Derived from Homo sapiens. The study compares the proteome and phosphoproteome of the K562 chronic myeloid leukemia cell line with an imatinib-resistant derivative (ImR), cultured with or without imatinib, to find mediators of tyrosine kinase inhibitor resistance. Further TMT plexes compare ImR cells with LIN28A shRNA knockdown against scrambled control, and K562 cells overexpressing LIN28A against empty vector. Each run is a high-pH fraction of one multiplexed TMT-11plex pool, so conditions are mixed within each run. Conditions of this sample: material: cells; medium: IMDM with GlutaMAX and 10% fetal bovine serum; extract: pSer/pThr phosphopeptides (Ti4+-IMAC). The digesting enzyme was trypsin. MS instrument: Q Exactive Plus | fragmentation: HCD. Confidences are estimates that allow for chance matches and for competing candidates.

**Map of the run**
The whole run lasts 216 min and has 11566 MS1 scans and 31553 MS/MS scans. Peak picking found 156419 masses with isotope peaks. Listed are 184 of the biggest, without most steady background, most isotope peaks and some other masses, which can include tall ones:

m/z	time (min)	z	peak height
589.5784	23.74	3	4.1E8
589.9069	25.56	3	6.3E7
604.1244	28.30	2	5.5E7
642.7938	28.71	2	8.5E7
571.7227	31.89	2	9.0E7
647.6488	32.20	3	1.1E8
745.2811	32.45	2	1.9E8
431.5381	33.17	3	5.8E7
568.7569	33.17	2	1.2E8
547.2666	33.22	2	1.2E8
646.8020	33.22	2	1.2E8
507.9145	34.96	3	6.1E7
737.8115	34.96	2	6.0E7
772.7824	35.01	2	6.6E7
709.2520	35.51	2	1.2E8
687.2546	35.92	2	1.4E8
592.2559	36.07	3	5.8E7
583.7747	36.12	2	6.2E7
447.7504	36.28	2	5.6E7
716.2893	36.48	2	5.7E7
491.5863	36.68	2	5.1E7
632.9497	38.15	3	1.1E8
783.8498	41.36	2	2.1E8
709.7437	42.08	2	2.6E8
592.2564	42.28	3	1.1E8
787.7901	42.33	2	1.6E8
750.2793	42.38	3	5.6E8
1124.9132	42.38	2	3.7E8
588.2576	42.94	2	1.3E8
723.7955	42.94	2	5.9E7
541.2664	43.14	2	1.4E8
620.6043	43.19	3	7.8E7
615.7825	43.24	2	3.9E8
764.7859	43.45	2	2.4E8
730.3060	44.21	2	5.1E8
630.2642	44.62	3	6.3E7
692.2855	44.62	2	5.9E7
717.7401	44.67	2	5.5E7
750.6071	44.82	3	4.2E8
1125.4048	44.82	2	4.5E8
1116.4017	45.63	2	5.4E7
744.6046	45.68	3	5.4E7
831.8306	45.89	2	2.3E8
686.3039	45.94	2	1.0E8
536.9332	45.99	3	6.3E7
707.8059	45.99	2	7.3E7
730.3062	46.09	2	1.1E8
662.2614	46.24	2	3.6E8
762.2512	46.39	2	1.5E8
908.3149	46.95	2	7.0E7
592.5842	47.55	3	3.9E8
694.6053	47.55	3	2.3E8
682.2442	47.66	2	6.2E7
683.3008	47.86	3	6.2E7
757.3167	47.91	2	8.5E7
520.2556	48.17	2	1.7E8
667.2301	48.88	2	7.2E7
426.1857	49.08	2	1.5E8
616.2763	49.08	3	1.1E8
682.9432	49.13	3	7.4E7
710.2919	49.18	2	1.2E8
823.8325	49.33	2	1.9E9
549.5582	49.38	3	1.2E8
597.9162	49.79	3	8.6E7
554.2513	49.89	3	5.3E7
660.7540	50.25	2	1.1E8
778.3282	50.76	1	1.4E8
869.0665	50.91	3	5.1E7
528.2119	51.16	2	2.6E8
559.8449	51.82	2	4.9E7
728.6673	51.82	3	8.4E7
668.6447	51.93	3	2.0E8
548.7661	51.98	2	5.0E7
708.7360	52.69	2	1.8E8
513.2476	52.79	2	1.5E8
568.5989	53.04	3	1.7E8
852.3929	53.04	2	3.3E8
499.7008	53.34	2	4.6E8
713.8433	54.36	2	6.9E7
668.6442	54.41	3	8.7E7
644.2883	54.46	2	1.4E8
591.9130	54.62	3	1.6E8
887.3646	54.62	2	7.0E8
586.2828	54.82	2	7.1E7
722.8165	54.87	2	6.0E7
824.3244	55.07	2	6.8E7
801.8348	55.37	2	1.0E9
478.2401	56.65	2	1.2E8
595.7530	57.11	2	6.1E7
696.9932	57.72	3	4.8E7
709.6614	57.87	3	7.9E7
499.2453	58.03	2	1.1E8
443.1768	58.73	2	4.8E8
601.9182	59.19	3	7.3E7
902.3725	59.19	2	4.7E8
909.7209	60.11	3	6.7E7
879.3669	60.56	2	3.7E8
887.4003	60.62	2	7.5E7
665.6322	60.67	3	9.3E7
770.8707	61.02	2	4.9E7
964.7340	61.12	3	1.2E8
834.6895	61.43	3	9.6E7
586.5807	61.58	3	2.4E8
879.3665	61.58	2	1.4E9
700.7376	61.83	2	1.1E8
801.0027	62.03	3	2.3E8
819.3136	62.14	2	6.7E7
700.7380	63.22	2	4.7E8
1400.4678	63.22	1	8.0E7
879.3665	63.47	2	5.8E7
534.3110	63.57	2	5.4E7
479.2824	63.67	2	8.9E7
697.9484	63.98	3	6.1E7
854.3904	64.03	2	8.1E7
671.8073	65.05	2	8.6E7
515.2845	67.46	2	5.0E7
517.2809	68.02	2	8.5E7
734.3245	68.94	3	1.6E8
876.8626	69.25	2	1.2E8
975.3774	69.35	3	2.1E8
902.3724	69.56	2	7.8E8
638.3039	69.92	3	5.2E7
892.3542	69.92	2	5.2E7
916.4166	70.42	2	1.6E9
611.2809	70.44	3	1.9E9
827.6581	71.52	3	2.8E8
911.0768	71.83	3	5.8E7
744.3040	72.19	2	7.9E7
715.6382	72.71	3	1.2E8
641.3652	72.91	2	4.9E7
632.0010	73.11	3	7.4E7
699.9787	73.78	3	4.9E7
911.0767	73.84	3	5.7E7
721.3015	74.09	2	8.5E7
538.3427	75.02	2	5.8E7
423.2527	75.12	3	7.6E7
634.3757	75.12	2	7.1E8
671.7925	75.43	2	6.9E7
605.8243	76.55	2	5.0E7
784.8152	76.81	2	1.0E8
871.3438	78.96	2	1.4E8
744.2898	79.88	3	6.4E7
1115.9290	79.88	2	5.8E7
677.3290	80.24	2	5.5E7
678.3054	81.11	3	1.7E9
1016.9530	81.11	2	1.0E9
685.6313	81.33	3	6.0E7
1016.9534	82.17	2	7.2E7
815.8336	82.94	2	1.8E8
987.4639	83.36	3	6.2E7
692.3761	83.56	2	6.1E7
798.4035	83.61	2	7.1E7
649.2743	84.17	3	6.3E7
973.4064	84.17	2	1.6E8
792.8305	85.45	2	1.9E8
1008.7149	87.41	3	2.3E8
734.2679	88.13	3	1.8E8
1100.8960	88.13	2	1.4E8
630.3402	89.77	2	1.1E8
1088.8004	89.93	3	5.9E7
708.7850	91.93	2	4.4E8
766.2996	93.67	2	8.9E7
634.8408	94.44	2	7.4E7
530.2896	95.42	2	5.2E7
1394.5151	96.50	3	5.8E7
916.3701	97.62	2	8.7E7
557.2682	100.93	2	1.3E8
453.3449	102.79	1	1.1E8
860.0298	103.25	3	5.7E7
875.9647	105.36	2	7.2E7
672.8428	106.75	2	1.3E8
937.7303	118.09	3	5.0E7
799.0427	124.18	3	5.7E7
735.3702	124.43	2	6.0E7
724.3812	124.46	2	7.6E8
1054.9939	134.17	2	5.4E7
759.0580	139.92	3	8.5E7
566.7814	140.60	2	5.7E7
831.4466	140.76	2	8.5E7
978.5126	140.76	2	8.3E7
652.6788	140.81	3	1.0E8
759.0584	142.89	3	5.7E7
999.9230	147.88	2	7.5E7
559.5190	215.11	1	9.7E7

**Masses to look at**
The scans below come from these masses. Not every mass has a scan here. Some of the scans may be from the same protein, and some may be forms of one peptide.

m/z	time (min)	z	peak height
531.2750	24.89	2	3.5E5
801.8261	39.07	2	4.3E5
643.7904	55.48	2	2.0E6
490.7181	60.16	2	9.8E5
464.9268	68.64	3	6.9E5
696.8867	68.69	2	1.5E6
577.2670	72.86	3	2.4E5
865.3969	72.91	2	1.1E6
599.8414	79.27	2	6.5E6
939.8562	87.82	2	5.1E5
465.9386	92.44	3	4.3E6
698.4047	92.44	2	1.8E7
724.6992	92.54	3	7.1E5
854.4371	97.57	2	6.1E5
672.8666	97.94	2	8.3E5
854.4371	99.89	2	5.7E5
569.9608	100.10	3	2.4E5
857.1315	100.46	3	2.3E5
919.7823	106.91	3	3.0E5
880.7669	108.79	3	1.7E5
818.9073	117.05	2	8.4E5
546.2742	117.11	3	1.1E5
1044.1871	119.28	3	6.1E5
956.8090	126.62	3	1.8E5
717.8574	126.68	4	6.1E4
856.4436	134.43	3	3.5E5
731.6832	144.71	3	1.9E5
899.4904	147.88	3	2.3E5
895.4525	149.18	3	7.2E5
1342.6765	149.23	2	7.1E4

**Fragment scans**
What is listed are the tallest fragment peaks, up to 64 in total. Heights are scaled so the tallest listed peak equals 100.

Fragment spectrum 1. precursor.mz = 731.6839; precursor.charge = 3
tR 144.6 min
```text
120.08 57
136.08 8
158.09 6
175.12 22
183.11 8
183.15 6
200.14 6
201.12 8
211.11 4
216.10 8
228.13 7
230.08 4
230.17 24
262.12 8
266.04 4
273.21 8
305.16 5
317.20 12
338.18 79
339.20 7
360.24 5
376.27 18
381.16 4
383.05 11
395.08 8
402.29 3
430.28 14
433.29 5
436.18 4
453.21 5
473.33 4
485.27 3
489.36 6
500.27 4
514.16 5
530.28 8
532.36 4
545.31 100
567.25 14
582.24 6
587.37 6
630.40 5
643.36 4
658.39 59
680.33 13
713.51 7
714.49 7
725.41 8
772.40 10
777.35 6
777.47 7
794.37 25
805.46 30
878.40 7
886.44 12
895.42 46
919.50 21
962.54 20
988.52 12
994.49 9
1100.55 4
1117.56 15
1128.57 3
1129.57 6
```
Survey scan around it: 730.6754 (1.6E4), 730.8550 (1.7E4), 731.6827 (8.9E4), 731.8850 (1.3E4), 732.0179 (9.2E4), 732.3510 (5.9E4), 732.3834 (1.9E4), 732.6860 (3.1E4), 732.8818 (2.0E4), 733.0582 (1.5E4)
Annotation: none made
Top candidate: none found

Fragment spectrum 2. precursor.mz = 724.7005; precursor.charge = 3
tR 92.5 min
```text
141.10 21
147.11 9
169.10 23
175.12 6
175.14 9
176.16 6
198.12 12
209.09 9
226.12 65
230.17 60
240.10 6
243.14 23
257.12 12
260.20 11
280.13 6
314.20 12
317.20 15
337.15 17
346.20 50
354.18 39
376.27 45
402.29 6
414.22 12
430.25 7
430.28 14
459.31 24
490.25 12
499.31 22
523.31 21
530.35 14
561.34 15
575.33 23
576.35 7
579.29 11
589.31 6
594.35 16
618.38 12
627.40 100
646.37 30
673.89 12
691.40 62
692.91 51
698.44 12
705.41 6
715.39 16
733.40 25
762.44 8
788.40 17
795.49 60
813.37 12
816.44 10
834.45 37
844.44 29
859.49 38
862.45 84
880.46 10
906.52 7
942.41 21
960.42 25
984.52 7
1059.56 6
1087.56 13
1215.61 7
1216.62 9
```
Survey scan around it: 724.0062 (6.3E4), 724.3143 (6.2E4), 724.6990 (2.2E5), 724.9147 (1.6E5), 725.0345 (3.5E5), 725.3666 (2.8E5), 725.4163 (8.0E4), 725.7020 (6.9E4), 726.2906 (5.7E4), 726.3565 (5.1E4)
Annotation: 376.27 (y1+), 523.31 (y2+), 594.35 (y3+), 691.40 (y4+), 346.20 (y4++), 762.44 (y5+), 859.49 (y6+), 430.25 (y6++), 788.40 (y12++), 317.20 (b1+), 430.28 (b2+), 960.42 (b6+), 459.31 (y2-CH4SO+), 530.35 (y3-CH4SO+), 627.40 (y4-CH4SO+), 314.20 (y4-CH4SO++), 698.44 (y5-CH4SO+), 795.49 (y6-CH4SO+), 499.31 (b3-H3PO4+), 646.37 (b4-H3PO4+), 733.40 (b5-H3PO4+), 813.37 (b5-H2O+), 862.45 (b6-H3PO4+), 942.41 (b6-H2O+), 1087.56 (b8-H3PO4+), 1215.61 (b9-H3PO4+), 402.29 (a2+), 354.18 (PQQ internal), 230.17 (intact tag), 1216.62 (b9-H3PO4+ 13C)
Top candidate: [TMT6plex]-SLS[Phospho]FSEPQQPAPAM[Oxidation]K[TMT6plex]
Confidence: 98%
Competing matches: none
From: Zinc finger protein 395 (ZNF395, Q9H8N7)

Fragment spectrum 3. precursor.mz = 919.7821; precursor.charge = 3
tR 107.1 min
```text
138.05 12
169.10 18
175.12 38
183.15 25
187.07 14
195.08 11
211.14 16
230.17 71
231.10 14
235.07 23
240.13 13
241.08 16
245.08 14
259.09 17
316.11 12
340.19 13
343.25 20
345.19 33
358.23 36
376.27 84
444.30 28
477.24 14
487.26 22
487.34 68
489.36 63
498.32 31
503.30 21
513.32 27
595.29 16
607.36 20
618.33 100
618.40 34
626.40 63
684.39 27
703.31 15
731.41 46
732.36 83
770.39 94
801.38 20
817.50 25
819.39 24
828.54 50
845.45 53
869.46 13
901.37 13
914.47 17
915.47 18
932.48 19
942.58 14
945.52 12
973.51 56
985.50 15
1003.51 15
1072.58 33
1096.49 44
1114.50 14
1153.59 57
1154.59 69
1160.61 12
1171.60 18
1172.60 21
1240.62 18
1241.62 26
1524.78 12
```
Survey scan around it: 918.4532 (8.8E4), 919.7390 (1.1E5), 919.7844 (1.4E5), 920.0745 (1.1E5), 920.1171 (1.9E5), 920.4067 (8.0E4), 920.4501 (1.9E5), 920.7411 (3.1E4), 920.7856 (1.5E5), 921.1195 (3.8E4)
Annotation: 175.12 (y1+), 477.24 (y4+), 732.36 (y7+), 819.39 (y8+), 932.48 (y9+), 1003.51 (y10+), 1171.60 (y12+), 503.30 (b3+), 618.33 (b4+), 731.41 (b5+), 845.45 (b6+), 973.51 (b7+), 1072.58 (b8+), 801.38 (y8-H2O+), 914.47 (y9-H2O+), 985.50 (y10-H2O+), 1153.59 (y12-H2O+), 1240.62 (y13-H3PO4+), 945.52 (a7+), 240.13 (PAA internal), 230.17 (intact tag), 915.47 (y9-H2O+ 13C), 1154.59 (y12-H2O+ 13C), 1172.60 (y12+ 13C), 1241.62 (y13-H3PO4+ 13C)
Top candidate: [TMT6plex]-SSVDLNQVSM[Oxidation]LS[Phospho]PAALSPASSSQR
Confidence: 80%
Competing matches: [TMT6plex]-SSVDLNQVS[Phospho]M[Oxidation]LSPAALSPASSSQR (prob. 10%); [TMT6plex]-SSVDLNQVSM[Oxidation]LSPAALS[Phospho]PASSSQR (prob. 5%)
The fragments leave the site open.
From: Transcription factor SPT20 homolog (SUPT20H, Q8NEM7)

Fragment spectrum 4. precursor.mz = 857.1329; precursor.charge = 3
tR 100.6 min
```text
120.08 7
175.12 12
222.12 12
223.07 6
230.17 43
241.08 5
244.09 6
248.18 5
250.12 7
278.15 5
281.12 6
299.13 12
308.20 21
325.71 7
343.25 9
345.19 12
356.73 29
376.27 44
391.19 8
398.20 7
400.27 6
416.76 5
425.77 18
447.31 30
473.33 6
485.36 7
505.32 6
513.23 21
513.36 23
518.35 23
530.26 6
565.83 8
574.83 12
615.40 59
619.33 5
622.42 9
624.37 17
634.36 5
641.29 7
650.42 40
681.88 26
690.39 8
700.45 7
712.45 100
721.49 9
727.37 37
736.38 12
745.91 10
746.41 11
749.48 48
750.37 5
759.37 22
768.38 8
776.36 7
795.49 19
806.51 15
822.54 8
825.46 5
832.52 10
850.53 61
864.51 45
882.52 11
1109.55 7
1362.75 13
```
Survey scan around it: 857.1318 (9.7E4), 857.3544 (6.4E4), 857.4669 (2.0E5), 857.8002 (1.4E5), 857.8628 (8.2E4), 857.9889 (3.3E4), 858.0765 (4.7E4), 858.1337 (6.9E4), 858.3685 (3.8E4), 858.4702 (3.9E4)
Annotation: 376.27 (y1+), 447.31 (y2+), 518.35 (y3+), 615.40 (y4+), 308.20 (y4++), 712.45 (y5+), 356.73 (y5++), 768.38 (y12++), 343.25 (b1+), 400.27 (b2+), 513.36 (b3+), 650.42 (b4+), 325.71 (b4++), 749.48 (b5+), 850.53 (b6+), 425.77 (b6++), 574.83 (b9++), 624.37 (b10++), 1362.75 (b11+), 681.88 (b11++), 745.91 (b12++), 795.49 (y6-H3PO4+), 882.52 (y7-H3PO4+), 759.37 (y12-H2O++), 832.52 (b6-H2O+), 416.76 (b6-H2O++), 565.83 (b9-H2O++), 485.36 (a3+), 622.42 (a4+), 721.49 (a5+), 822.54 (a6+), 244.09 (DQ internal), 281.12 (PSN-H2O internal), 299.13 (PSN internal), 398.20 (PSNV internal), 513.23 (PSNVD internal), 641.29 (PSNVDQ internal), 230.17 (intact tag), 746.41 (b12++ 13C)
Top candidate: [TMT6plex]-LGLHVTPSNVDQVST[Phospho]PPAAK[TMT6plex]
Confidence: 95%
Competing matches: [TMT6plex]-LGLHVTPSNVDQVS[Phospho]TPPAAK[TMT6plex] (prob. 5%)
The fragments leave the site open.
From: Bromodomain adjacent to zinc finger domain protein 1A (BAZ1A, Q9NRL2)

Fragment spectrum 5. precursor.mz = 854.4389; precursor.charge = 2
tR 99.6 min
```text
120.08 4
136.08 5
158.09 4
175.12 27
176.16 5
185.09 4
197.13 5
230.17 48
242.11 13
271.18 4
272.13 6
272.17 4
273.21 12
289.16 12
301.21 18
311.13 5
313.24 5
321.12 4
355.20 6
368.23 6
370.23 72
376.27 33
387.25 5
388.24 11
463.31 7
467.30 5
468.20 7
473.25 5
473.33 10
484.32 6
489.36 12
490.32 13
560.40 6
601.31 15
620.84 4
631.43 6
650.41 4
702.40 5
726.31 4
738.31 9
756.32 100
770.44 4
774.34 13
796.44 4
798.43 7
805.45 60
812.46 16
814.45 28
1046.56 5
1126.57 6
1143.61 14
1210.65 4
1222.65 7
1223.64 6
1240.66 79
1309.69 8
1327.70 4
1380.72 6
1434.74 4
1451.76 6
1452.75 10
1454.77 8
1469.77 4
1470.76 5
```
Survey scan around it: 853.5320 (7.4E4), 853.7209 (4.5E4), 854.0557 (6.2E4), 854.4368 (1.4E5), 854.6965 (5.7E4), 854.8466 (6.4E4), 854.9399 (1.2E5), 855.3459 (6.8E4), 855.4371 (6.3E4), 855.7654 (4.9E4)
Annotation: 175.12 (y1+), 484.32 (y4+), 812.46 (y8+), 1046.56 (y10+), 1143.61 (y11+), 1240.66 (y12+), 620.84 (y12++), 301.21 (b1+), 468.20 (b2+), 158.09 (y1-NH3+), 271.18 (y2-NH3+), 467.30 (y4-NH3+), 1222.65 (y12-H2O+), 1309.69 (y13-H3PO4+), 370.23 (b2-H3PO4+), 798.43 (b6-H3PO4+), 1126.57 (b10-H3PO4+), 273.21 (a1+), 805.45 (prec-H3PO4++), 185.09 (PS internal), 197.13 (PV internal), 242.11 (PSG internal), 120.08 (Imm-F), 230.17 (intact tag)
Top candidate: [TMT6plex]-AS[Phospho]PPSFPSGSPVLR
Confidence: 99%
Competing matches: none
From: Protein FAM117A (FAM117A, Q9C073)

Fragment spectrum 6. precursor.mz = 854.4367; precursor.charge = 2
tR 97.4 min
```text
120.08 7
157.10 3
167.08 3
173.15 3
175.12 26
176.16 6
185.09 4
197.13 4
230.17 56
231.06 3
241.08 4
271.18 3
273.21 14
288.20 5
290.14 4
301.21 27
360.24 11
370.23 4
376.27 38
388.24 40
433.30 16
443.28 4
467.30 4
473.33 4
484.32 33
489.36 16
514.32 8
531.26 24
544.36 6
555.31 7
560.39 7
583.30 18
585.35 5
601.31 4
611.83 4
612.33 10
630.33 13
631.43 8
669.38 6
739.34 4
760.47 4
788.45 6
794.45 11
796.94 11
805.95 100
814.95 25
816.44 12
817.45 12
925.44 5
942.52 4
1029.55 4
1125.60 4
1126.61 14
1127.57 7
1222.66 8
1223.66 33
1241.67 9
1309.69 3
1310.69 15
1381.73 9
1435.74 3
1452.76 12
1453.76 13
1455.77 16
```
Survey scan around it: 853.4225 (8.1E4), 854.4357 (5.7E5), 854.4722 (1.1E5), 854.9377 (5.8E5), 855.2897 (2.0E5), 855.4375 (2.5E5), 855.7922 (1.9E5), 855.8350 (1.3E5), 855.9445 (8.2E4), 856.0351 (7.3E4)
Same precursor as scan 5, but 2 min earlier. A modification may sit on another residue here, which would move the fragments between the two sites. Recurring here: scan 5's b1+, y1+ and y4+.
Annotation: 175.12 (y1+), 288.20 (y2+), 484.32 (y4+), 301.21 (b1+), 388.24 (b2+), 669.38 (b5+), 816.44 (b6+), 271.18 (y2-NH3+), 467.30 (y4-NH3+), 794.45 (y8-H3PO4+), 1125.60 (y11-H3PO4+), 1222.66 (y12-H3PO4+), 611.83 (y12-H3PO4++), 1309.69 (y13-H3PO4+), 370.23 (b2-H2O+), 273.21 (a1+), 360.24 (a2+), 788.45 (a6+), 120.08 (Imm-F), 230.17 (intact tag), 817.45 (b6+ 13C)
Top candidate: [TMT6plex]-ASPPSFPSGS[Phospho]PVLR
Confidence: 70%
Competing matches: [TMT6plex]-ASPPSFPS[Phospho]GSPVLR (prob. 25%)
The fragments leave the site open.
From: Protein FAM117A (FAM117A, Q9C073)

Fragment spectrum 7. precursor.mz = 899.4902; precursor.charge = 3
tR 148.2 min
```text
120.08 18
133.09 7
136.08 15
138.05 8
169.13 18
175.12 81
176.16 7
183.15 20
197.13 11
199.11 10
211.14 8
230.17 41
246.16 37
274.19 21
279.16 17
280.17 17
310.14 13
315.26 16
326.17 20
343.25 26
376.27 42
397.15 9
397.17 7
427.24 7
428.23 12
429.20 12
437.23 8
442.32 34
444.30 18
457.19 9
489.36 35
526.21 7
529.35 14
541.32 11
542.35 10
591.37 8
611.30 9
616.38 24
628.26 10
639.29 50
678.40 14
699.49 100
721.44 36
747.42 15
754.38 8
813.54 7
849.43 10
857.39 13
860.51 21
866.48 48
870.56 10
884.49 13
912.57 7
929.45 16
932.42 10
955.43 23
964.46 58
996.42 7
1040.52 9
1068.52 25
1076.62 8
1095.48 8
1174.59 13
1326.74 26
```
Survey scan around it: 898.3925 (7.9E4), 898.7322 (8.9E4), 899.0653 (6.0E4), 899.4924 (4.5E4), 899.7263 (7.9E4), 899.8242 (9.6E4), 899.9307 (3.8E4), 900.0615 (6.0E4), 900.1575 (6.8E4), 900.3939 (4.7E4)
Annotation: 376.27 (y1+), 489.36 (y2+), 699.49 (y4+), 813.54 (y5+), 870.56 (y6+), 1326.74 (y10+), 397.17 (b1+), 526.21 (b2+), 639.29 (b3+), 849.43 (b5+), 964.46 (b6+), 1174.59 (b8+), 428.23 (b2-H3PO4+), 541.32 (b3-H3PO4+), 866.48 (b6-H3PO4+), 1076.62 (b8-H3PO4+), 611.30 (a3+), 326.17 (PLD internal), 457.19 (PTEE internal), 628.26 (PTEEGN internal), 230.17 (intact tag)
Top candidate: [TMT6plex]-S[Phospho]ELPLDPLPVPTEEGNPLLK[TMT6plex]
Confidence: 99%
Competing matches: none
From: Neutral amino acid transporter B(0) (SLC1A5, Q15758)

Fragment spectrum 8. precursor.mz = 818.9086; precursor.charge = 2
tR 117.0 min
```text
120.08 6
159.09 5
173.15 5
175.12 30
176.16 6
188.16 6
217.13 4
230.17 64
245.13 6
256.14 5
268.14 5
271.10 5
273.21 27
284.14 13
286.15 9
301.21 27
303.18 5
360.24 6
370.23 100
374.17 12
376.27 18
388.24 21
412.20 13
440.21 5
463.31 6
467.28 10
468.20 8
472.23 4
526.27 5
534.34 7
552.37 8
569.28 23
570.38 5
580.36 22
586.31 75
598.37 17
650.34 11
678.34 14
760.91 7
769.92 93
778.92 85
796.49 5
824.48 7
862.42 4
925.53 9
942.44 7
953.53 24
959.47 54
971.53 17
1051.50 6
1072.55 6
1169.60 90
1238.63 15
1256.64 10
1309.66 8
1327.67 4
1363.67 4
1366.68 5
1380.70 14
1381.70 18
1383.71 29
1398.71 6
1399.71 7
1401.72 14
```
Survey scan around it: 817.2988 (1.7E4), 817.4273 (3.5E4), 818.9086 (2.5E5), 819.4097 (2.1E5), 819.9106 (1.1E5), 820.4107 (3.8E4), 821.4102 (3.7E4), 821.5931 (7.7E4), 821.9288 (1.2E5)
Annotation: 175.12 (y1+), 303.18 (y2+), 586.31 (y4+), 862.42 (y6+), 959.47 (y7+), 1072.55 (y8+), 1169.60 (y9+), 301.21 (b1+), 468.20 (b2+), 678.34 (b4+), 1051.50 (b7+), 286.15 (y2-NH3+), 472.23 (y3-NH3+), 569.28 (y4-NH3+), 942.44 (y7-NH3+), 1238.63 (y10-H3PO4+), 370.23 (b2-H3PO4+), 467.28 (b3-H3PO4+), 580.36 (b4-H3PO4+), 824.48 (b6-H3PO4+), 953.53 (b7-H3PO4+), 273.21 (a1+), 440.21 (a2+), 650.34 (a4+), 769.92 (prec-H3PO4++), 217.13 (PF-CO internal), 245.13 (PF internal), 256.14 (PW-CO internal), 284.14 (PW internal), 374.17 (PFE internal), 412.20 (PWQ internal), 120.08 (Imm-F), 159.09 (Imm-W), 230.17 (intact tag)
Top candidate: [TMT6plex]-AS[Phospho]PLPFEPWQR
Confidence: 99%
Competing matches: none
From: Protein FAM117A (FAM117A, Q9C073)

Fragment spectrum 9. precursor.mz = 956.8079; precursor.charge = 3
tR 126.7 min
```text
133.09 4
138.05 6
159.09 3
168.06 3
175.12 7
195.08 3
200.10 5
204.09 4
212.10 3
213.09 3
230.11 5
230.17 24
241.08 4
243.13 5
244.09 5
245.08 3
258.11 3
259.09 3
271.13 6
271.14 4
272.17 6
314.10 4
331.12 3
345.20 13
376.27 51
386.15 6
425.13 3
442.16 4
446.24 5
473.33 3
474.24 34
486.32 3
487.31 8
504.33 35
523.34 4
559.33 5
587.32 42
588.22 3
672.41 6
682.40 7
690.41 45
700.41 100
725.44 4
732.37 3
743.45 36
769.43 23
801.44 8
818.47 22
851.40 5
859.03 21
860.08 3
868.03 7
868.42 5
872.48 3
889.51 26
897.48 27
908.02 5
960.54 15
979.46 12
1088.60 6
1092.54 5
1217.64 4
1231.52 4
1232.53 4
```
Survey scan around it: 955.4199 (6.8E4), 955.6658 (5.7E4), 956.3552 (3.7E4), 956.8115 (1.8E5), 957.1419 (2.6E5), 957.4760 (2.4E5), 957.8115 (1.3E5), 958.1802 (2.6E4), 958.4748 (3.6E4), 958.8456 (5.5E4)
Annotation: 376.27 (y1+), 504.33 (y2+), 690.41 (y3+), 818.47 (y4+), 889.51 (y5+), 960.54 (y6+), 1088.60 (y7+), 1217.64 (y8+), 345.20 (b1+), 474.24 (b2+), 587.32 (b3+), 700.41 (b4+), 851.40 (b5+), 979.46 (b6+), 1092.54 (b7+), 486.32 (y2-H2O+), 487.31 (y2-NH3+), 801.44 (y4-NH3+), 872.48 (y5-NH3+), 682.40 (b4-H2O+), 446.24 (a2+), 559.33 (a3+), 672.41 (a4+), 200.10 (QA internal), 212.10 (TQ-H2O internal), 230.11 (TQ internal), 241.08 (EE-H2O internal), 243.13 (EL internal), 244.09 (NE internal), 258.11 (EQ internal), 259.09 (EE internal), 271.14 (QAA internal), 331.12 (SNE internal), 159.09 (Imm-W), 230.17 (intact tag)
Top candidate: [TMT6plex]-DELLC[Trioxidation]QLTQSNEEQAAQWQK[TMT6plex]
Confidence: 90%
Competing matches: none
From: Sperm-associated antigen 5 (SPAG5, Q96R06)

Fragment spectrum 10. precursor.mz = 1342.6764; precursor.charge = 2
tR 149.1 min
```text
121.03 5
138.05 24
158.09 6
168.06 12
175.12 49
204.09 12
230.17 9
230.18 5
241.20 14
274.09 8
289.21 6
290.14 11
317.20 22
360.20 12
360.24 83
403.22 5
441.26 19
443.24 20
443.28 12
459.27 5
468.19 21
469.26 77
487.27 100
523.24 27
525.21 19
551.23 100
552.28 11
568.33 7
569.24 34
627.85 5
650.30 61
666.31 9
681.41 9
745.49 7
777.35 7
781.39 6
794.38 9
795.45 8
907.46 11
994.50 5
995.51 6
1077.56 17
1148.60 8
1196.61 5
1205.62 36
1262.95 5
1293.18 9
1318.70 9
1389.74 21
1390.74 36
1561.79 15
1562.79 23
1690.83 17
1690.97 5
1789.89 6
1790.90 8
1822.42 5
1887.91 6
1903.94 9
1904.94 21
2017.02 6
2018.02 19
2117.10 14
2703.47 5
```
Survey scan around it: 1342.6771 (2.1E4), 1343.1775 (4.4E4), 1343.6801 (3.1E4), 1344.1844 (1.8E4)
Annotation: 175.12 (y1+), 290.14 (y2+), 552.28 (y4+), 666.31 (y5+), 794.38 (y6+), 907.46 (y7+), 1077.56 (y9+), 1148.60 (y10+), 1205.62 (y11+), 1318.70 (y12+), 1389.74 (y13+), 1561.79 (y15+), 1690.83 (y16+), 1789.89 (y17+), 1903.94 (y18+), 2017.02 (y19+), 317.20 (b1+), 468.19 (b2+), 569.24 (b3+), 781.39 (b5+), 994.50 (b7+), 158.09 (y1-NH3+), 777.35 (y6-NH3+), 551.23 (b3-H2O+), 650.30 (b4-H2O+), 289.21 (a1+), 230.17 (intact tag), 1562.79 (y15+ 13C), 1790.90 (y17+ 13C)
Top candidate: [TMT6plex]-SC[Trioxidation]TVLNVEGDALGAGLLQNYVDR
Confidence: 90%
Competing matches: none
From: Neutral amino acid transporter B(0) (SLC1A5, Q15758)

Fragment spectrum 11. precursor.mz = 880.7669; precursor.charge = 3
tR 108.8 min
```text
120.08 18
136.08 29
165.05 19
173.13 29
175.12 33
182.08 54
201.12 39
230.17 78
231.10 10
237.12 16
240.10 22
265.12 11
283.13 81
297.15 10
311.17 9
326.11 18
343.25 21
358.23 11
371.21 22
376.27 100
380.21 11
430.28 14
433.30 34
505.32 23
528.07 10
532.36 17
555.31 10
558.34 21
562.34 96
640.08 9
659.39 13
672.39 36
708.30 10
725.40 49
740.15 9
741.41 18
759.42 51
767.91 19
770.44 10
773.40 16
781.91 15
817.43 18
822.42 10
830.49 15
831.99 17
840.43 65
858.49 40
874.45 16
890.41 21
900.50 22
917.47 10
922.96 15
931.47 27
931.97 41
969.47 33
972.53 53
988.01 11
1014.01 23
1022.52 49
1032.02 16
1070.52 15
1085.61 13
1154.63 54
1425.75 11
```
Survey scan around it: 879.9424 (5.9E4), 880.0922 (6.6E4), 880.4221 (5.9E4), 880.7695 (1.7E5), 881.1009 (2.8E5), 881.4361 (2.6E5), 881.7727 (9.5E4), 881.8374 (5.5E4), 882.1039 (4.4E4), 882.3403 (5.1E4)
Annotation: 182.08 (y1+), 283.13 (y2+), 343.25 (b1+), 430.28 (b2+), 558.34 (b3+), 672.39 (b4+), 759.42 (b5+), 858.49 (b6+), 972.53 (b7+), 1085.61 (b8+), 265.12 (y2-H2O+), 741.41 (b5-H2O+), 1154.63 (b9-H3PO4+), 1425.75 (b12-H3PO4+), 781.91 (b13-H3PO4++), 817.43 (b14-H3PO4++), 874.45 (b15-H3PO4++), 931.47 (b16-H3PO4++), 988.01 (b17-H3PO4++), 830.49 (a6+), 136.08 (Imm-Y), 230.17 (intact tag), 931.97 (b16-H3PO4++ 13C)
Top candidate: [TMT6plex]-LSQNSVNLS[Phospho]PSSHANNLSVVTY
Confidence: 85%
Competing matches: [TMT6plex]-LSQNSVNLSPSS[Phospho]HANNLSVVTY (prob. 5%); [TMT6plex]-LSQNSVNLSPS[Phospho]SHANNLSVVTY (prob. 5%)
The fragments leave the site open.
From: Protein ILRUN (ILRUN, Q9H6K1)

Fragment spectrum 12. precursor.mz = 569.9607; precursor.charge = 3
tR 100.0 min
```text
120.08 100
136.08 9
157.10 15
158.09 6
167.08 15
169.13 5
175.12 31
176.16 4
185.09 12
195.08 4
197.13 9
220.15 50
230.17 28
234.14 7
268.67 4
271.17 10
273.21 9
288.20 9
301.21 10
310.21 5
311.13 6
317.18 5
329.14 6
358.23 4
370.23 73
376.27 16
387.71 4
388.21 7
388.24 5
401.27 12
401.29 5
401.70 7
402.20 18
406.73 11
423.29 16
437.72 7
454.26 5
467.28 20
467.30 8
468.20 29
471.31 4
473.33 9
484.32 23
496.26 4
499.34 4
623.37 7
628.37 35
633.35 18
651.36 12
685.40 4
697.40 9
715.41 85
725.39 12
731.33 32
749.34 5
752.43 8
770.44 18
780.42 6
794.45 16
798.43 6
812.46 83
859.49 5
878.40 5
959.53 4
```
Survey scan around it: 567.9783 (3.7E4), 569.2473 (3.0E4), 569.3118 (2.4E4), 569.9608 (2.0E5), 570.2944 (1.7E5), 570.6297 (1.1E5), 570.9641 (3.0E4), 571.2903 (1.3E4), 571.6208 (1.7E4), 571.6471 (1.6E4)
The same neutral mass as scan 5, at another charge and at about the same time. The peaks in common include scan 5's b1+, b2+, y1+, y4+ and y8+.
Annotation: 175.12 (y1+), 288.20 (y2+), 484.32 (y4+), 628.37 (y6+), 715.41 (y7+), 812.46 (y8+), 406.73 (y8++), 959.53 (y9+), 301.21 (b1+), 468.20 (b2+), 749.34 (b5+), 158.09 (y1-NH3+), 271.17 (y2-NH3+), 467.30 (y4-NH3+), 697.40 (y7-H2O+), 794.45 (y8-H2O+), 370.23 (b2-H3PO4+), 467.28 (b3-H3PO4+), 651.36 (b5-H3PO4+), 731.33 (b5-H2O+), 798.43 (b6-H3PO4+), 878.40 (b6-H2O+), 273.21 (a1+), 157.10 (PS-CO internal), 167.08 (PS-H2O internal), 169.13 (PV-CO internal), 185.09 (PS internal), 197.13 (PV internal), 310.21 (PVL internal), 329.14 (PSGS internal), 120.08 (Imm-F), 230.17 (intact tag)
Top candidate: [TMT6plex]-AS[Phospho]PPSFPSGSPVLR
Confidence: 99%
Competing matches: none
From: Protein FAM117A (FAM117A, Q9C073)

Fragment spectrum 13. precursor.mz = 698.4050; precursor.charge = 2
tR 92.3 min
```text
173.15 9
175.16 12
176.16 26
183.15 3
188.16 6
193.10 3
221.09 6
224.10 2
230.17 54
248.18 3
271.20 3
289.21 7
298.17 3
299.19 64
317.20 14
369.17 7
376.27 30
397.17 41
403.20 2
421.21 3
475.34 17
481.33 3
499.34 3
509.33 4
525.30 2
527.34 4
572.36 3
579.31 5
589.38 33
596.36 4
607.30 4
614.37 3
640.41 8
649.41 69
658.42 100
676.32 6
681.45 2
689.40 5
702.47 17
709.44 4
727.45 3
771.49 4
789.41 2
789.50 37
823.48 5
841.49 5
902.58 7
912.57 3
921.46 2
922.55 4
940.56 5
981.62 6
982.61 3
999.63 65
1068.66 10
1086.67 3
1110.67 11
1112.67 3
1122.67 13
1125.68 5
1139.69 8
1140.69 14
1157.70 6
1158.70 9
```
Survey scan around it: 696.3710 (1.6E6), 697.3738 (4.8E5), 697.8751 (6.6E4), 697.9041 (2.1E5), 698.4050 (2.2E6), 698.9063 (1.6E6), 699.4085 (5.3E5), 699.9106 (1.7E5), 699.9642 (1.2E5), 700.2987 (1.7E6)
Annotation: 376.27 (y1+), 475.34 (y2+), 589.38 (y3+), 702.47 (y4+), 789.50 (y5+), 902.58 (y6+), 999.63 (y7+), 397.17 (b1+), 607.30 (b3+), 921.46 (b6+), 572.36 (y3-NH3+), 771.49 (y5-H2O+), 981.62 (y7-H2O+), 982.61 (y7-NH3+), 509.33 (b3-H3PO4+), 596.36 (b4-H3PO4+), 676.32 (b4-H2O+), 709.44 (b5-H3PO4+), 789.41 (b5-H2O+), 823.48 (b6-H3PO4+), 922.55 (b7-H3PO4+), 369.17 (a1+), 579.31 (a3+), 649.41 (prec-H3PO4++), 689.40 (prec-H2O++), 298.17 (PIS internal), 525.30 (PISIN internal), 230.17 (intact tag)
Top candidate: [TMT6plex]-S[Phospho]PISINVK[TMT6plex]
Confidence: 99%
Competing matches: none
From: Cyclin-L1 (CCNL1, Q9UK58)

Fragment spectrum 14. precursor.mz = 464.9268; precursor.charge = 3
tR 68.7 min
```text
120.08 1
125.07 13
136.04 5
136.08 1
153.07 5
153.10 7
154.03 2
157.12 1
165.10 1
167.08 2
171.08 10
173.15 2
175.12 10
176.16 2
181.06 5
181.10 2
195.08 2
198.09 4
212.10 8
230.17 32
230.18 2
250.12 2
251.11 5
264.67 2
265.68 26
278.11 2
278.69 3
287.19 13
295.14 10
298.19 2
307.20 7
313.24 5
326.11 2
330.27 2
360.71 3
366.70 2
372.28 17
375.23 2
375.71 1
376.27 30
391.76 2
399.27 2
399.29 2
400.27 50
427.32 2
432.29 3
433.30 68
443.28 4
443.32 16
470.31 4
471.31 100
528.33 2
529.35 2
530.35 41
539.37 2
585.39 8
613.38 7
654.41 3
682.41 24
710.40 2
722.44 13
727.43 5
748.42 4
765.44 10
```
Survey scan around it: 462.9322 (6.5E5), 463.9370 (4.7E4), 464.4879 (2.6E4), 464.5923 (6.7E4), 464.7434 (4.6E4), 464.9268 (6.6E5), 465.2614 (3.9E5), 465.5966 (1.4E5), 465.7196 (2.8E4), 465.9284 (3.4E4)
Annotation: 376.27 (y1+), 433.30 (y2+), 530.35 (y3+), 265.68 (y3++), 287.19 (b1+), 400.27 (b2+), 471.31 (b3+), 682.41 (b5+), 613.38 (y4-H3PO4+), 307.20 (y4-H3PO4++), 727.43 (y5-H3PO4+), 765.44 (b6-H3PO4+), 372.28 (a2+), 443.32 (a3+), 654.41 (a5+), 212.10 (PN internal), 230.17 (intact tag)
Top candidate: [TMT6plex]-GLAPNT[Phospho]PGK[TMT6plex]
Confidence: 99%
Competing matches: none
From: Protein regulator of cytokinesis 1 (PRC1, O43663)

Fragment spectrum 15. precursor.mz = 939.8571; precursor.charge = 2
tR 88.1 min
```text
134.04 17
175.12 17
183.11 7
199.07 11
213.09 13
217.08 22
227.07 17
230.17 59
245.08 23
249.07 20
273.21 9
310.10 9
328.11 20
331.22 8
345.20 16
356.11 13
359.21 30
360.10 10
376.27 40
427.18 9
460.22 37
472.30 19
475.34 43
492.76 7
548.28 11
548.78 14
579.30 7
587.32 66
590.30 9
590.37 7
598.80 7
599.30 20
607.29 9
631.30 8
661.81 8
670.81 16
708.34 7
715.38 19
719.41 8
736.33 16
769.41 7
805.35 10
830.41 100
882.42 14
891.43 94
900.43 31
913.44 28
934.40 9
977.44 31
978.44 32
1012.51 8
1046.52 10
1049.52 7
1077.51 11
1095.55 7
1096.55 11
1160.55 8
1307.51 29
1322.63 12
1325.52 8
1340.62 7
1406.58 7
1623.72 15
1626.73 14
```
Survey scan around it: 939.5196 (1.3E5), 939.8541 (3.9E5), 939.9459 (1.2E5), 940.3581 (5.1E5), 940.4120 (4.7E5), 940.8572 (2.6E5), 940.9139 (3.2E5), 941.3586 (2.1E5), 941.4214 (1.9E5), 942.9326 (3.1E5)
Annotation: 134.04 (y1+), 249.07 (y2+), 359.21 (b1+), 472.30 (b2+), 587.32 (b3+), 715.38 (b4+), 830.41 (b5+), 977.44 (b6+), 360.10 (y3-H2O+), 913.44 (b6-CH4SO+), 1012.51 (b7-CH4SO+), 331.22 (a1+), 230.17 (intact tag), 978.44 (b6+ 13C)
Top candidate: [TMT6plex]-ELDQDM[Oxidation]VT[Phospho]EDEDD
Confidence: 99%
Competing matches: none
From: Bromodomain adjacent to zinc finger domain protein 1A (BAZ1A, Q9NRL2)

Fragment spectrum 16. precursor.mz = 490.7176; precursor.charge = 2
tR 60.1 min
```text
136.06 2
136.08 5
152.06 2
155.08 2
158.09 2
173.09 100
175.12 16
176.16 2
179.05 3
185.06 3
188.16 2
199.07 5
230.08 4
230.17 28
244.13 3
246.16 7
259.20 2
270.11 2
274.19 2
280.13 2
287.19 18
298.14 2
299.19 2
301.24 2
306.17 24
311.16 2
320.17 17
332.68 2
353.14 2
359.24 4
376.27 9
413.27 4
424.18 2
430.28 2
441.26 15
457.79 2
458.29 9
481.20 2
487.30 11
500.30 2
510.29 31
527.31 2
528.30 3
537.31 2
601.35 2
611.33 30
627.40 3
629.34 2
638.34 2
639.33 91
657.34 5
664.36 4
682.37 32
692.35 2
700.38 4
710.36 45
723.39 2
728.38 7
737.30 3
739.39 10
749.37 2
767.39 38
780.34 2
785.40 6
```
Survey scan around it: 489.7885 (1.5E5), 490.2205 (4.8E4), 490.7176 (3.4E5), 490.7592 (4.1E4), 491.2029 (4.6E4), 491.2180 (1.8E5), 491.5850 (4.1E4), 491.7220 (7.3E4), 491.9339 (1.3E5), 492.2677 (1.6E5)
Annotation: 173.09 (y2+), 244.13 (y3+), 287.19 (b1+), 441.26 (b3+), 737.30 (b5+), 155.08 (y2-H2O+), 510.29 (b4-H3PO4+), 639.33 (b5-H3PO4+), 710.36 (b6-H3PO4+), 767.39 (b7-H3PO4+), 259.20 (a1+), 413.27 (a3+), 230.17 (intact tag)
Top candidate: [TMT6plex]-GPGS[Phospho]EAGP
Confidence: 99%
Competing matches: none
From: Catechol O-methyltransferase (COMT, P21964)

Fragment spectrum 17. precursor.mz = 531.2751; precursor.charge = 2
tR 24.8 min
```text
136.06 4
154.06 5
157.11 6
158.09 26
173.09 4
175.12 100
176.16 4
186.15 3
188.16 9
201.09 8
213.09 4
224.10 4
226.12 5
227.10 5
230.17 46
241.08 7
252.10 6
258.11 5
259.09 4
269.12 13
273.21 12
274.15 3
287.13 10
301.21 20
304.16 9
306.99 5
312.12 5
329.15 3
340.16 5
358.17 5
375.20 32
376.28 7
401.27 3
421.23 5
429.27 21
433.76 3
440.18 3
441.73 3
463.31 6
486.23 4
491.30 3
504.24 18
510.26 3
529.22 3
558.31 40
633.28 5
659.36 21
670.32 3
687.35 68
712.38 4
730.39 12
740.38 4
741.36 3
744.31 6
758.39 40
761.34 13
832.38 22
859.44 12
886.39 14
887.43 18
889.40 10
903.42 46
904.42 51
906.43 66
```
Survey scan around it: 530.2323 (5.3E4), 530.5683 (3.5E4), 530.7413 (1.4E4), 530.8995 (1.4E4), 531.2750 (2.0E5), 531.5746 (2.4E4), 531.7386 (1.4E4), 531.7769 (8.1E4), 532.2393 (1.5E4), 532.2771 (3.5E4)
Annotation: 175.12 (y1+), 304.16 (y2+), 375.20 (y3+), 504.24 (y4+), 633.28 (y5+), 761.34 (y6+), 301.21 (b1+), 429.27 (b2+), 558.31 (b3+), 687.35 (b4+), 758.39 (b5+), 887.43 (b6+), 157.11 (y1-H2O+), 158.09 (y1-NH3+), 287.13 (y2-NH3+), 358.17 (y3-NH3+), 486.23 (y4-H2O+), 744.31 (y6-NH3+), 670.32 (b4-NH3+), 740.38 (b5-H2O+), 741.36 (b5-NH3+), 273.21 (a1+), 401.27 (a2+), 659.36 (a4+), 730.39 (a5+), 859.44 (a6+), 173.09 (EA-CO internal), 201.09 (EA internal), 241.08 (EE-H2O internal), 258.11 (QE internal), 259.09 (EE internal), 230.17 (intact tag)
Top candidate: [TMT6plex]-AQEEAER
Confidence: 99%
Competing matches: none
From: Plectin (PLEC, Q15149) (or a close relative)

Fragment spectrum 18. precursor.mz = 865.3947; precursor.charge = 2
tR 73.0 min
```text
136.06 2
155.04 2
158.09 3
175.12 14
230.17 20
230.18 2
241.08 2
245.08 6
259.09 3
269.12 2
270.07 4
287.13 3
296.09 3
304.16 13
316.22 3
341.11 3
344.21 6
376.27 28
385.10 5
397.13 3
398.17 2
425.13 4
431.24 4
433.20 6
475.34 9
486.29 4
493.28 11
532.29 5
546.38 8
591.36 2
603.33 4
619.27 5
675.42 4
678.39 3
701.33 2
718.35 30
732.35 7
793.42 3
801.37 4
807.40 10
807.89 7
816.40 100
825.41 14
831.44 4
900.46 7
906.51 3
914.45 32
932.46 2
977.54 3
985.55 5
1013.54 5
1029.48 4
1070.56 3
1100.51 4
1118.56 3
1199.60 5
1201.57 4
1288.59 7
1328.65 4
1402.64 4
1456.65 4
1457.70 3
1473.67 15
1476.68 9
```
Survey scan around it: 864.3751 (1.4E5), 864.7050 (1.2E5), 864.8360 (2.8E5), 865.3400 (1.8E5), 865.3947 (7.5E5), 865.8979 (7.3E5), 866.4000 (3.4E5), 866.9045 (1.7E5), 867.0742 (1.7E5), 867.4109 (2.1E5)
Annotation: 175.12 (y1+), 304.16 (y2+), 433.20 (y3+), 619.27 (y5+), 732.35 (y6+), 344.21 (b1+), 431.24 (b2+), 532.29 (b3+), 603.33 (b4+), 718.35 (b5+), 831.44 (b6+), 158.09 (y1-NH3+), 287.13 (y2-NH3+), 801.37 (y7-H3PO4+), 914.45 (y8-H3PO4+), 1029.48 (y9-H3PO4+), 1100.51 (y10-H3PO4+), 1201.57 (y11-H3PO4+), 1288.59 (y12-H3PO4+), 701.33 (b5-NH3+), 900.46 (b7-H3PO4+), 1013.54 (b8-H3PO4+), 1070.56 (b9-H3PO4+), 1199.60 (b10-H3PO4+), 1328.65 (b11-H3PO4+), 1457.70 (b12-H3PO4+), 316.22 (a1+), 816.40 (prec-H3PO4++), 241.08 (EE-H2O internal), 259.09 (EE internal), 230.17 (intact tag)
Top candidate: [TMT6plex]-NSTADIS[Phospho]IGEEER
Confidence: 99%
Competing matches: none
From: Bromodomain adjacent to zinc finger domain protein 1A (BAZ1A, Q9NRL2)

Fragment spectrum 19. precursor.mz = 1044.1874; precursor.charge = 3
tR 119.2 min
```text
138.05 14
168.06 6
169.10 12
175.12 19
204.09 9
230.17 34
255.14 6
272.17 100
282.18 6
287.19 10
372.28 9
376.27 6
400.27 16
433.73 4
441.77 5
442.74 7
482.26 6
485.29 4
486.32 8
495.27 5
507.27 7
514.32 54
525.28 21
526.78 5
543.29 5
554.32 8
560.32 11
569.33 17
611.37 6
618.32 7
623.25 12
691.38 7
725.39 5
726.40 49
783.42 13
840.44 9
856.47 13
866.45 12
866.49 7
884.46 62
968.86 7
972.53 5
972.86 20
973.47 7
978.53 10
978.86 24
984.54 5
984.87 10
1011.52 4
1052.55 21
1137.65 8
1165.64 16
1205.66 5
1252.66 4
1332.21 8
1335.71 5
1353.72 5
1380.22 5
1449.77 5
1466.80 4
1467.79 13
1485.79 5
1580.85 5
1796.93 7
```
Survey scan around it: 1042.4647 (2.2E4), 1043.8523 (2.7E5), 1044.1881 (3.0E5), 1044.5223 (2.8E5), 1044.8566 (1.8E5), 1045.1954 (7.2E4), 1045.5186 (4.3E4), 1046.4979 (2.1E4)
Annotation: 175.12 (y1+), 272.17 (y2+), 623.25 (y5+), 618.32 (y9++), 287.19 (b1+), 400.27 (b2+), 514.32 (b3+), 611.37 (b4+), 726.40 (b5+), 783.42 (b6+), 884.46 (b7+), 1052.55 (b9+), 1165.64 (b10+), 1252.66 (b11+), 1353.72 (b12+), 1466.80 (b13+), 1580.85 (b15+), 255.14 (y2-NH3+), 525.28 (y5-H3PO4+), 441.77 (y6-H3PO4++), 485.29 (y7-H3PO4++), 1137.65 (y9-H3PO4+), 569.33 (y9-H3PO4++), 866.45 (b7-H2O+), 1335.71 (b12-H2O+), 1449.77 (b13-NH3+), 1796.93 (b17-H3PO4+), 372.28 (a2+), 486.32 (a3+), 856.47 (a7+), 169.10 (PA internal), 282.18 (PAL internal), 230.17 (intact tag), 1467.79 (b13+ 13C)
Top candidate: [TMT6plex]-GLNPDGTPALSTLGGFS[Phospho]PASK[TMT6plex]PSS[Phospho]PR via the M+1 peak
Confidence: 90%
Competing matches: [TMT6plex]-GLNPDGTPALSTLGGFS[Phospho]PASK[TMT6plex]PS[Phospho]SPR via the M+1 peak (prob. 5%)
The fragments leave the site open.
From: Cyclin-L1 (CCNL1, Q9UK58)

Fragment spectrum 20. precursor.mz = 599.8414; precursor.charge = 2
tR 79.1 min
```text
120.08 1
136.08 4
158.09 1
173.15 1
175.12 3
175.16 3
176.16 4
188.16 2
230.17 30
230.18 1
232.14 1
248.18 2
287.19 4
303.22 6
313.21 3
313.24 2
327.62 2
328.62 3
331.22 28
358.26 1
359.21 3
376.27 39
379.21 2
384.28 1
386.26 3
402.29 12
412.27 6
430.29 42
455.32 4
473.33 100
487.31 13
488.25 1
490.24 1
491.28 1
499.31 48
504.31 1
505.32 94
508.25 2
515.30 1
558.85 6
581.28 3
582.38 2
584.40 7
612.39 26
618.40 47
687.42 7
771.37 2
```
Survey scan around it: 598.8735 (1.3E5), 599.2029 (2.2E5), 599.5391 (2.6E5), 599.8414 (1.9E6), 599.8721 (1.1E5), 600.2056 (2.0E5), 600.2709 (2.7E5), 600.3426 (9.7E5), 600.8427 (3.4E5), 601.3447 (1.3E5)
Annotation: none made
Top candidate: no peptide assigned

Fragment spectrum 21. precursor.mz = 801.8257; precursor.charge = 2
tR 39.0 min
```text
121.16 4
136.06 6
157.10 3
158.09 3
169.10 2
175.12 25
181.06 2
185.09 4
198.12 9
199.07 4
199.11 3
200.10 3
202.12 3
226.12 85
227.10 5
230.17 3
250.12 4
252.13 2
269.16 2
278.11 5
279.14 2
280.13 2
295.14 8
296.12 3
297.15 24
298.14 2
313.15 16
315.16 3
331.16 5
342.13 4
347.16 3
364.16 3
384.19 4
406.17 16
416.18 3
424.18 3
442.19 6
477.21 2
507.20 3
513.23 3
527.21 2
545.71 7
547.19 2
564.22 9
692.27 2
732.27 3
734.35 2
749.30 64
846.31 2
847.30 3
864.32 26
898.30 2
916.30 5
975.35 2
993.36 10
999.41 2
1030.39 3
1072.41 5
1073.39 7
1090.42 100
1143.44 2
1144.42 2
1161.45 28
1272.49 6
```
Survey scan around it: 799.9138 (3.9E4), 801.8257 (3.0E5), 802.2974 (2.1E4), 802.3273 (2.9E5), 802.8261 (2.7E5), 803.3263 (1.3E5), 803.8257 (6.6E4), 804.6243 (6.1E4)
Annotation: 175.12 (y1+), 347.16 (y3+), 507.20 (y4+), 564.22 (y5+), 692.27 (y6+), 749.30 (y7+), 864.32 (y8+), 993.36 (y9+), 1090.42 (y10+), 545.71 (y10++), 1161.45 (y11+), 442.19 (b4+), 513.23 (b5+), 158.09 (y1-NH3+), 547.19 (y5-NH3+), 732.27 (y7-NH3+), 846.31 (y8-H2O+), 847.30 (y8-NH3+), 975.35 (y9-H2O+), 1072.41 (y10-H2O+), 1073.39 (y10-NH3+), 1143.44 (y11-H2O+), 1144.42 (y11-NH3+), 1272.49 (y12-NH3+), 199.07 (b2-H2O+), 296.12 (b3-H2O+), 424.18 (b4-H2O+), 157.10 (SP-CO internal), 169.10 (AP internal), 185.09 (SP internal), 198.12 (PQ-CO internal), 199.11 (PE-CO internal), 200.10 (QA internal), 226.12 (PQ internal), 227.10 (PE internal), 280.13 (APE-H2O internal), 295.14 (SPQ-H2O internal), 297.15 (PQA internal), 298.14 (APE internal), 313.15 (SPQ internal), 342.13 (PED internal), 384.19 (SPQA internal), 527.21 (PEDGQ internal)
Top candidate: [Acetyl]-SSPQAPEDGQGC[Carbamidomethyl]GDR
Confidence: 99%
Competing matches: none
From: Acyl-coenzyme A thioesterase 8 (ACOT8, O14734)

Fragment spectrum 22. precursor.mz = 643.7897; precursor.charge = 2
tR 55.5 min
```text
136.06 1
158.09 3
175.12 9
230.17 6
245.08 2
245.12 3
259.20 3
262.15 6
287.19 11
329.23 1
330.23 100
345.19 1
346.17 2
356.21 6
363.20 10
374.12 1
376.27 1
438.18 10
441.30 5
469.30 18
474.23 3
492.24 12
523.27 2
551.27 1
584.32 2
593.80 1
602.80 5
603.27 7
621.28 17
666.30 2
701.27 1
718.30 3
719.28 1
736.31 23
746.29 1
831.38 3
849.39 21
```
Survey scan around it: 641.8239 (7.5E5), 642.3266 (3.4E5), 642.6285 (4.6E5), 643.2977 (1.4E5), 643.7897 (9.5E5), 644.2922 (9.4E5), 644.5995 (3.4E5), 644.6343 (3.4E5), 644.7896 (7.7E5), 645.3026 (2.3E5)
Annotation: 175.12 (y1+), 262.15 (y2+), 363.20 (y3+), 492.24 (y4+), 621.28 (y5+), 736.31 (y6+), 849.39 (y7+), 287.19 (b1+), 438.18 (b2+), 551.27 (b3+), 666.30 (b4+), 158.09 (y1-NH3+), 245.12 (y2-NH3+), 345.19 (y3-H2O+), 346.17 (y3-NH3+), 474.23 (y4-H2O+), 603.27 (y5-H2O+), 718.30 (y6-H2O+), 719.28 (y6-NH3+), 831.38 (y7-H2O+), 259.20 (a1+), 523.27 (a3+), 245.08 (DE internal), 374.12 (DEE internal), 230.17 (intact tag)
Top candidate: [TMT6plex]-GC[Trioxidation]LDEETSR
Confidence: 90%
Competing matches: none
From: Plectin (PLEC, Q15149)

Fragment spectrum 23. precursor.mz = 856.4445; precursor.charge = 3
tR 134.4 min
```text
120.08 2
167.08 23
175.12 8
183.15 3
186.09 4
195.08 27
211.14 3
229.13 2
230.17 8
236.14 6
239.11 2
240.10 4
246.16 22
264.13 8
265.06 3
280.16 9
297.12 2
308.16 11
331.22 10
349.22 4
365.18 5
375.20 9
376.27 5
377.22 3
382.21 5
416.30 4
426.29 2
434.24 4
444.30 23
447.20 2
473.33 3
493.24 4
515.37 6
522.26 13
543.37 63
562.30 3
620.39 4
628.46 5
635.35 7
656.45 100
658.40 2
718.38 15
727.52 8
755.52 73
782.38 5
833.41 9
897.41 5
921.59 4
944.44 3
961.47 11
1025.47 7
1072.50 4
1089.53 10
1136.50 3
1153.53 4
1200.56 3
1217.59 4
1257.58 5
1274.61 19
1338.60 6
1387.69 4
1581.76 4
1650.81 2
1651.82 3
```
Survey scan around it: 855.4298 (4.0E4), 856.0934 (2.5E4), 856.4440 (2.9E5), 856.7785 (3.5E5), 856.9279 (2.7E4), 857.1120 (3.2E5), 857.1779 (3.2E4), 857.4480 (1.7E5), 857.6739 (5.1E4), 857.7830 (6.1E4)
Annotation: 175.12 (y1+), 246.16 (y2+), 375.20 (y3+), 522.26 (y4+), 635.35 (y5+), 782.38 (y6+), 897.41 (y7+), 1025.47 (y8+), 1153.53 (y9+), 1338.60 (y11+), 331.22 (b1+), 444.30 (b2+), 543.37 (b3+), 656.45 (b4+), 755.52 (b5+), 229.13 (y2-NH3+), 718.38 (y6-CH4SO+), 833.41 (y7-CH4SO+), 961.47 (y8-CH4SO+), 1089.53 (y9-CH4SO+), 1136.50 (y9-NH3+), 1217.59 (y10-CH4SO+), 1274.61 (y11-CH4SO+), 1387.69 (y12-CH4SO+), 426.29 (b2-H2O+), 921.59 (b7-H3PO4+), 416.30 (a2+), 515.37 (a3+), 628.46 (a4+), 727.52 (a5+), 183.15 (PL-CO internal), 186.09 (GQ internal), 211.14 (PL internal), 265.06 (PS[Phospho] internal), 120.08 (Imm-F), 230.17 (intact tag)
Top candidate: [TMT6plex]-TIVLVPS[Phospho]PLGQQQDM[Oxidation]IFEAR
Confidence: 99%
Competing matches: none
From: Sperm-associated antigen 5 (SPAG5, Q96R06)

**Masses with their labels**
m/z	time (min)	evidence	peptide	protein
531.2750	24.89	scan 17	[TMT6plex]-AQEEAER	PLEC (or a close relative)
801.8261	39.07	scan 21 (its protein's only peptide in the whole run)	[Acetyl]-SSPQAPEDGQGC[Carbamidomethyl]GDR	ACOT8 (rests on one peptide)
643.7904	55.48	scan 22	[TMT6plex]-GC[Trioxidation]LDEETSR	PLEC
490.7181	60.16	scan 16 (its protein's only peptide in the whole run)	[TMT6plex]-GPGS[Phospho]EAGP	COMT (rests on one peptide)
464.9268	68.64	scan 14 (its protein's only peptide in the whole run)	[TMT6plex]-GLAPNT[Phospho]PGK[TMT6plex]	PRC1 (rests on one peptide)
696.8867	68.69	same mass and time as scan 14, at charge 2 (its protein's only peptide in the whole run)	[TMT6plex]-GLAPNT[Phospho]PGK[TMT6plex]	PRC1 (rests on one peptide)
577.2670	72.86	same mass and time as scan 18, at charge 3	[TMT6plex]-NSTADIS[Phospho]IGEEER	BAZ1A
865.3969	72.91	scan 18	[TMT6plex]-NSTADIS[Phospho]IGEEER	BAZ1A
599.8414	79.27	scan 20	unknown	-
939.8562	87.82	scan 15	[TMT6plex]-ELDQDM[Oxidation]VT[Phospho]EDEDD	BAZ1A
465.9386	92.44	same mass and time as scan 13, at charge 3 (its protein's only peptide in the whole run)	[TMT6plex]-S[Phospho]PISINVK[TMT6plex]	CCNL1 (rests on one peptide)
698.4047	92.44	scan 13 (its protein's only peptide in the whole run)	[TMT6plex]-S[Phospho]PISINVK[TMT6plex]	CCNL1 (rests on one peptide)
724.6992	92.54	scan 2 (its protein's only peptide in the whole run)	[TMT6plex]-SLS[Phospho]FSEPQQPAPAM[Oxidation]K[TMT6plex]	ZNF395 (rests on one peptide)
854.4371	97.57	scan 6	[TMT6plex]-ASPPSFPSGS[Phospho]PVLR (site uncertain)	FAM117A
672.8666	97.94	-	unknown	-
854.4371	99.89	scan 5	[TMT6plex]-AS[Phospho]PPSFPSGSPVLR	FAM117A
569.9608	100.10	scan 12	[TMT6plex]-AS[Phospho]PPSFPSGSPVLR	FAM117A
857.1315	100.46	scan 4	[TMT6plex]-LGLHVTPSNVDQVST[Phospho]PPAAK[TMT6plex] (site uncertain)	BAZ1A
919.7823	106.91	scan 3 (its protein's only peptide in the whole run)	[TMT6plex]-SSVDLNQVSM[Oxidation]LS[Phospho]PAALSPASSSQR (site uncertain)	SUPT20H (rests on one peptide)
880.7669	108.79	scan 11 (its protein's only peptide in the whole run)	[TMT6plex]-LSQNSVNLS[Phospho]PSSHANNLSVVTY (site uncertain)	ILRUN (rests on one peptide)
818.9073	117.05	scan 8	[TMT6plex]-AS[Phospho]PLPFEPWQR	FAM117A
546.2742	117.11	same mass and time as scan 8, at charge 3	[TMT6plex]-AS[Phospho]PLPFEPWQR	FAM117A
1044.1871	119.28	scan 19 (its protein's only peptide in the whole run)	[TMT6plex]-GLNPDGTPALSTLGGFS[Phospho]PASK[TMT6plex]PSS[Phospho]PR via the M+1 peak (site uncertain)	CCNL1 (rests on one peptide)
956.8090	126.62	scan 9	[TMT6plex]-DELLC[Trioxidation]QLTQSNEEQAAQWQK[TMT6plex]	SPAG5
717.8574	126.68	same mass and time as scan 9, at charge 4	[TMT6plex]-DELLC[Trioxidation]QLTQSNEEQAAQWQK[TMT6plex]	SPAG5
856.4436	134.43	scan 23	[TMT6plex]-TIVLVPS[Phospho]PLGQQQDM[Oxidation]IFEAR	SPAG5
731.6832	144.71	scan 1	unknown	-
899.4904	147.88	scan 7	[TMT6plex]-S[Phospho]ELPLDPLPVPTEEGNPLLK[TMT6plex]	SLC1A5
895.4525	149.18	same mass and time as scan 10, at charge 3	[TMT6plex]-SC[Trioxidation]TVLNVEGDALGAGLLQNYVDR	SLC1A5
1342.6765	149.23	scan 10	[TMT6plex]-SC[Trioxidation]TVLNVEGDALGAGLLQNYVDR	SLC1A5

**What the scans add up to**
- Scans 4, 15 and 18: 3 peptides of Bromodomain adjacent to zinc finger domain protein 1A (BAZ1A, Q9NRL2). These scans cover residues 696-708, 724-736 and 1533-1552 of its 1556 residues.
- Scans 5, 6, 8 and 12: 2 peptides of Protein FAM117A (FAM117A, Q9C073). These scans cover residues 192-205 and 427-437 of its 453 residues.
- Scans 7 and 10: 2 peptides of Neutral amino acid transporter B(0) (SLC1A5, Q15758). These scans cover residues 466-488 and 503-522 of its 541 residues.
- Scans 9 and 23: 2 peptides of Sperm-associated antigen 5 (SPAG5, Q96R06). These scans cover residues 129-148 and 754-773 of its 1193 residues.
- Scans 13 and 19: 2 peptides of Cyclin-L1 (CCNL1, Q9UK58). These scans cover residues 319-344 and 352-359 of its 526 residues.
- Scans 17 and 22: 2 peptides of Plectin (PLEC, Q15149). These scans cover residues 1629-1635 and 3298-3306 of its 4684 residues. 1 of the peptides could also come from a close relative.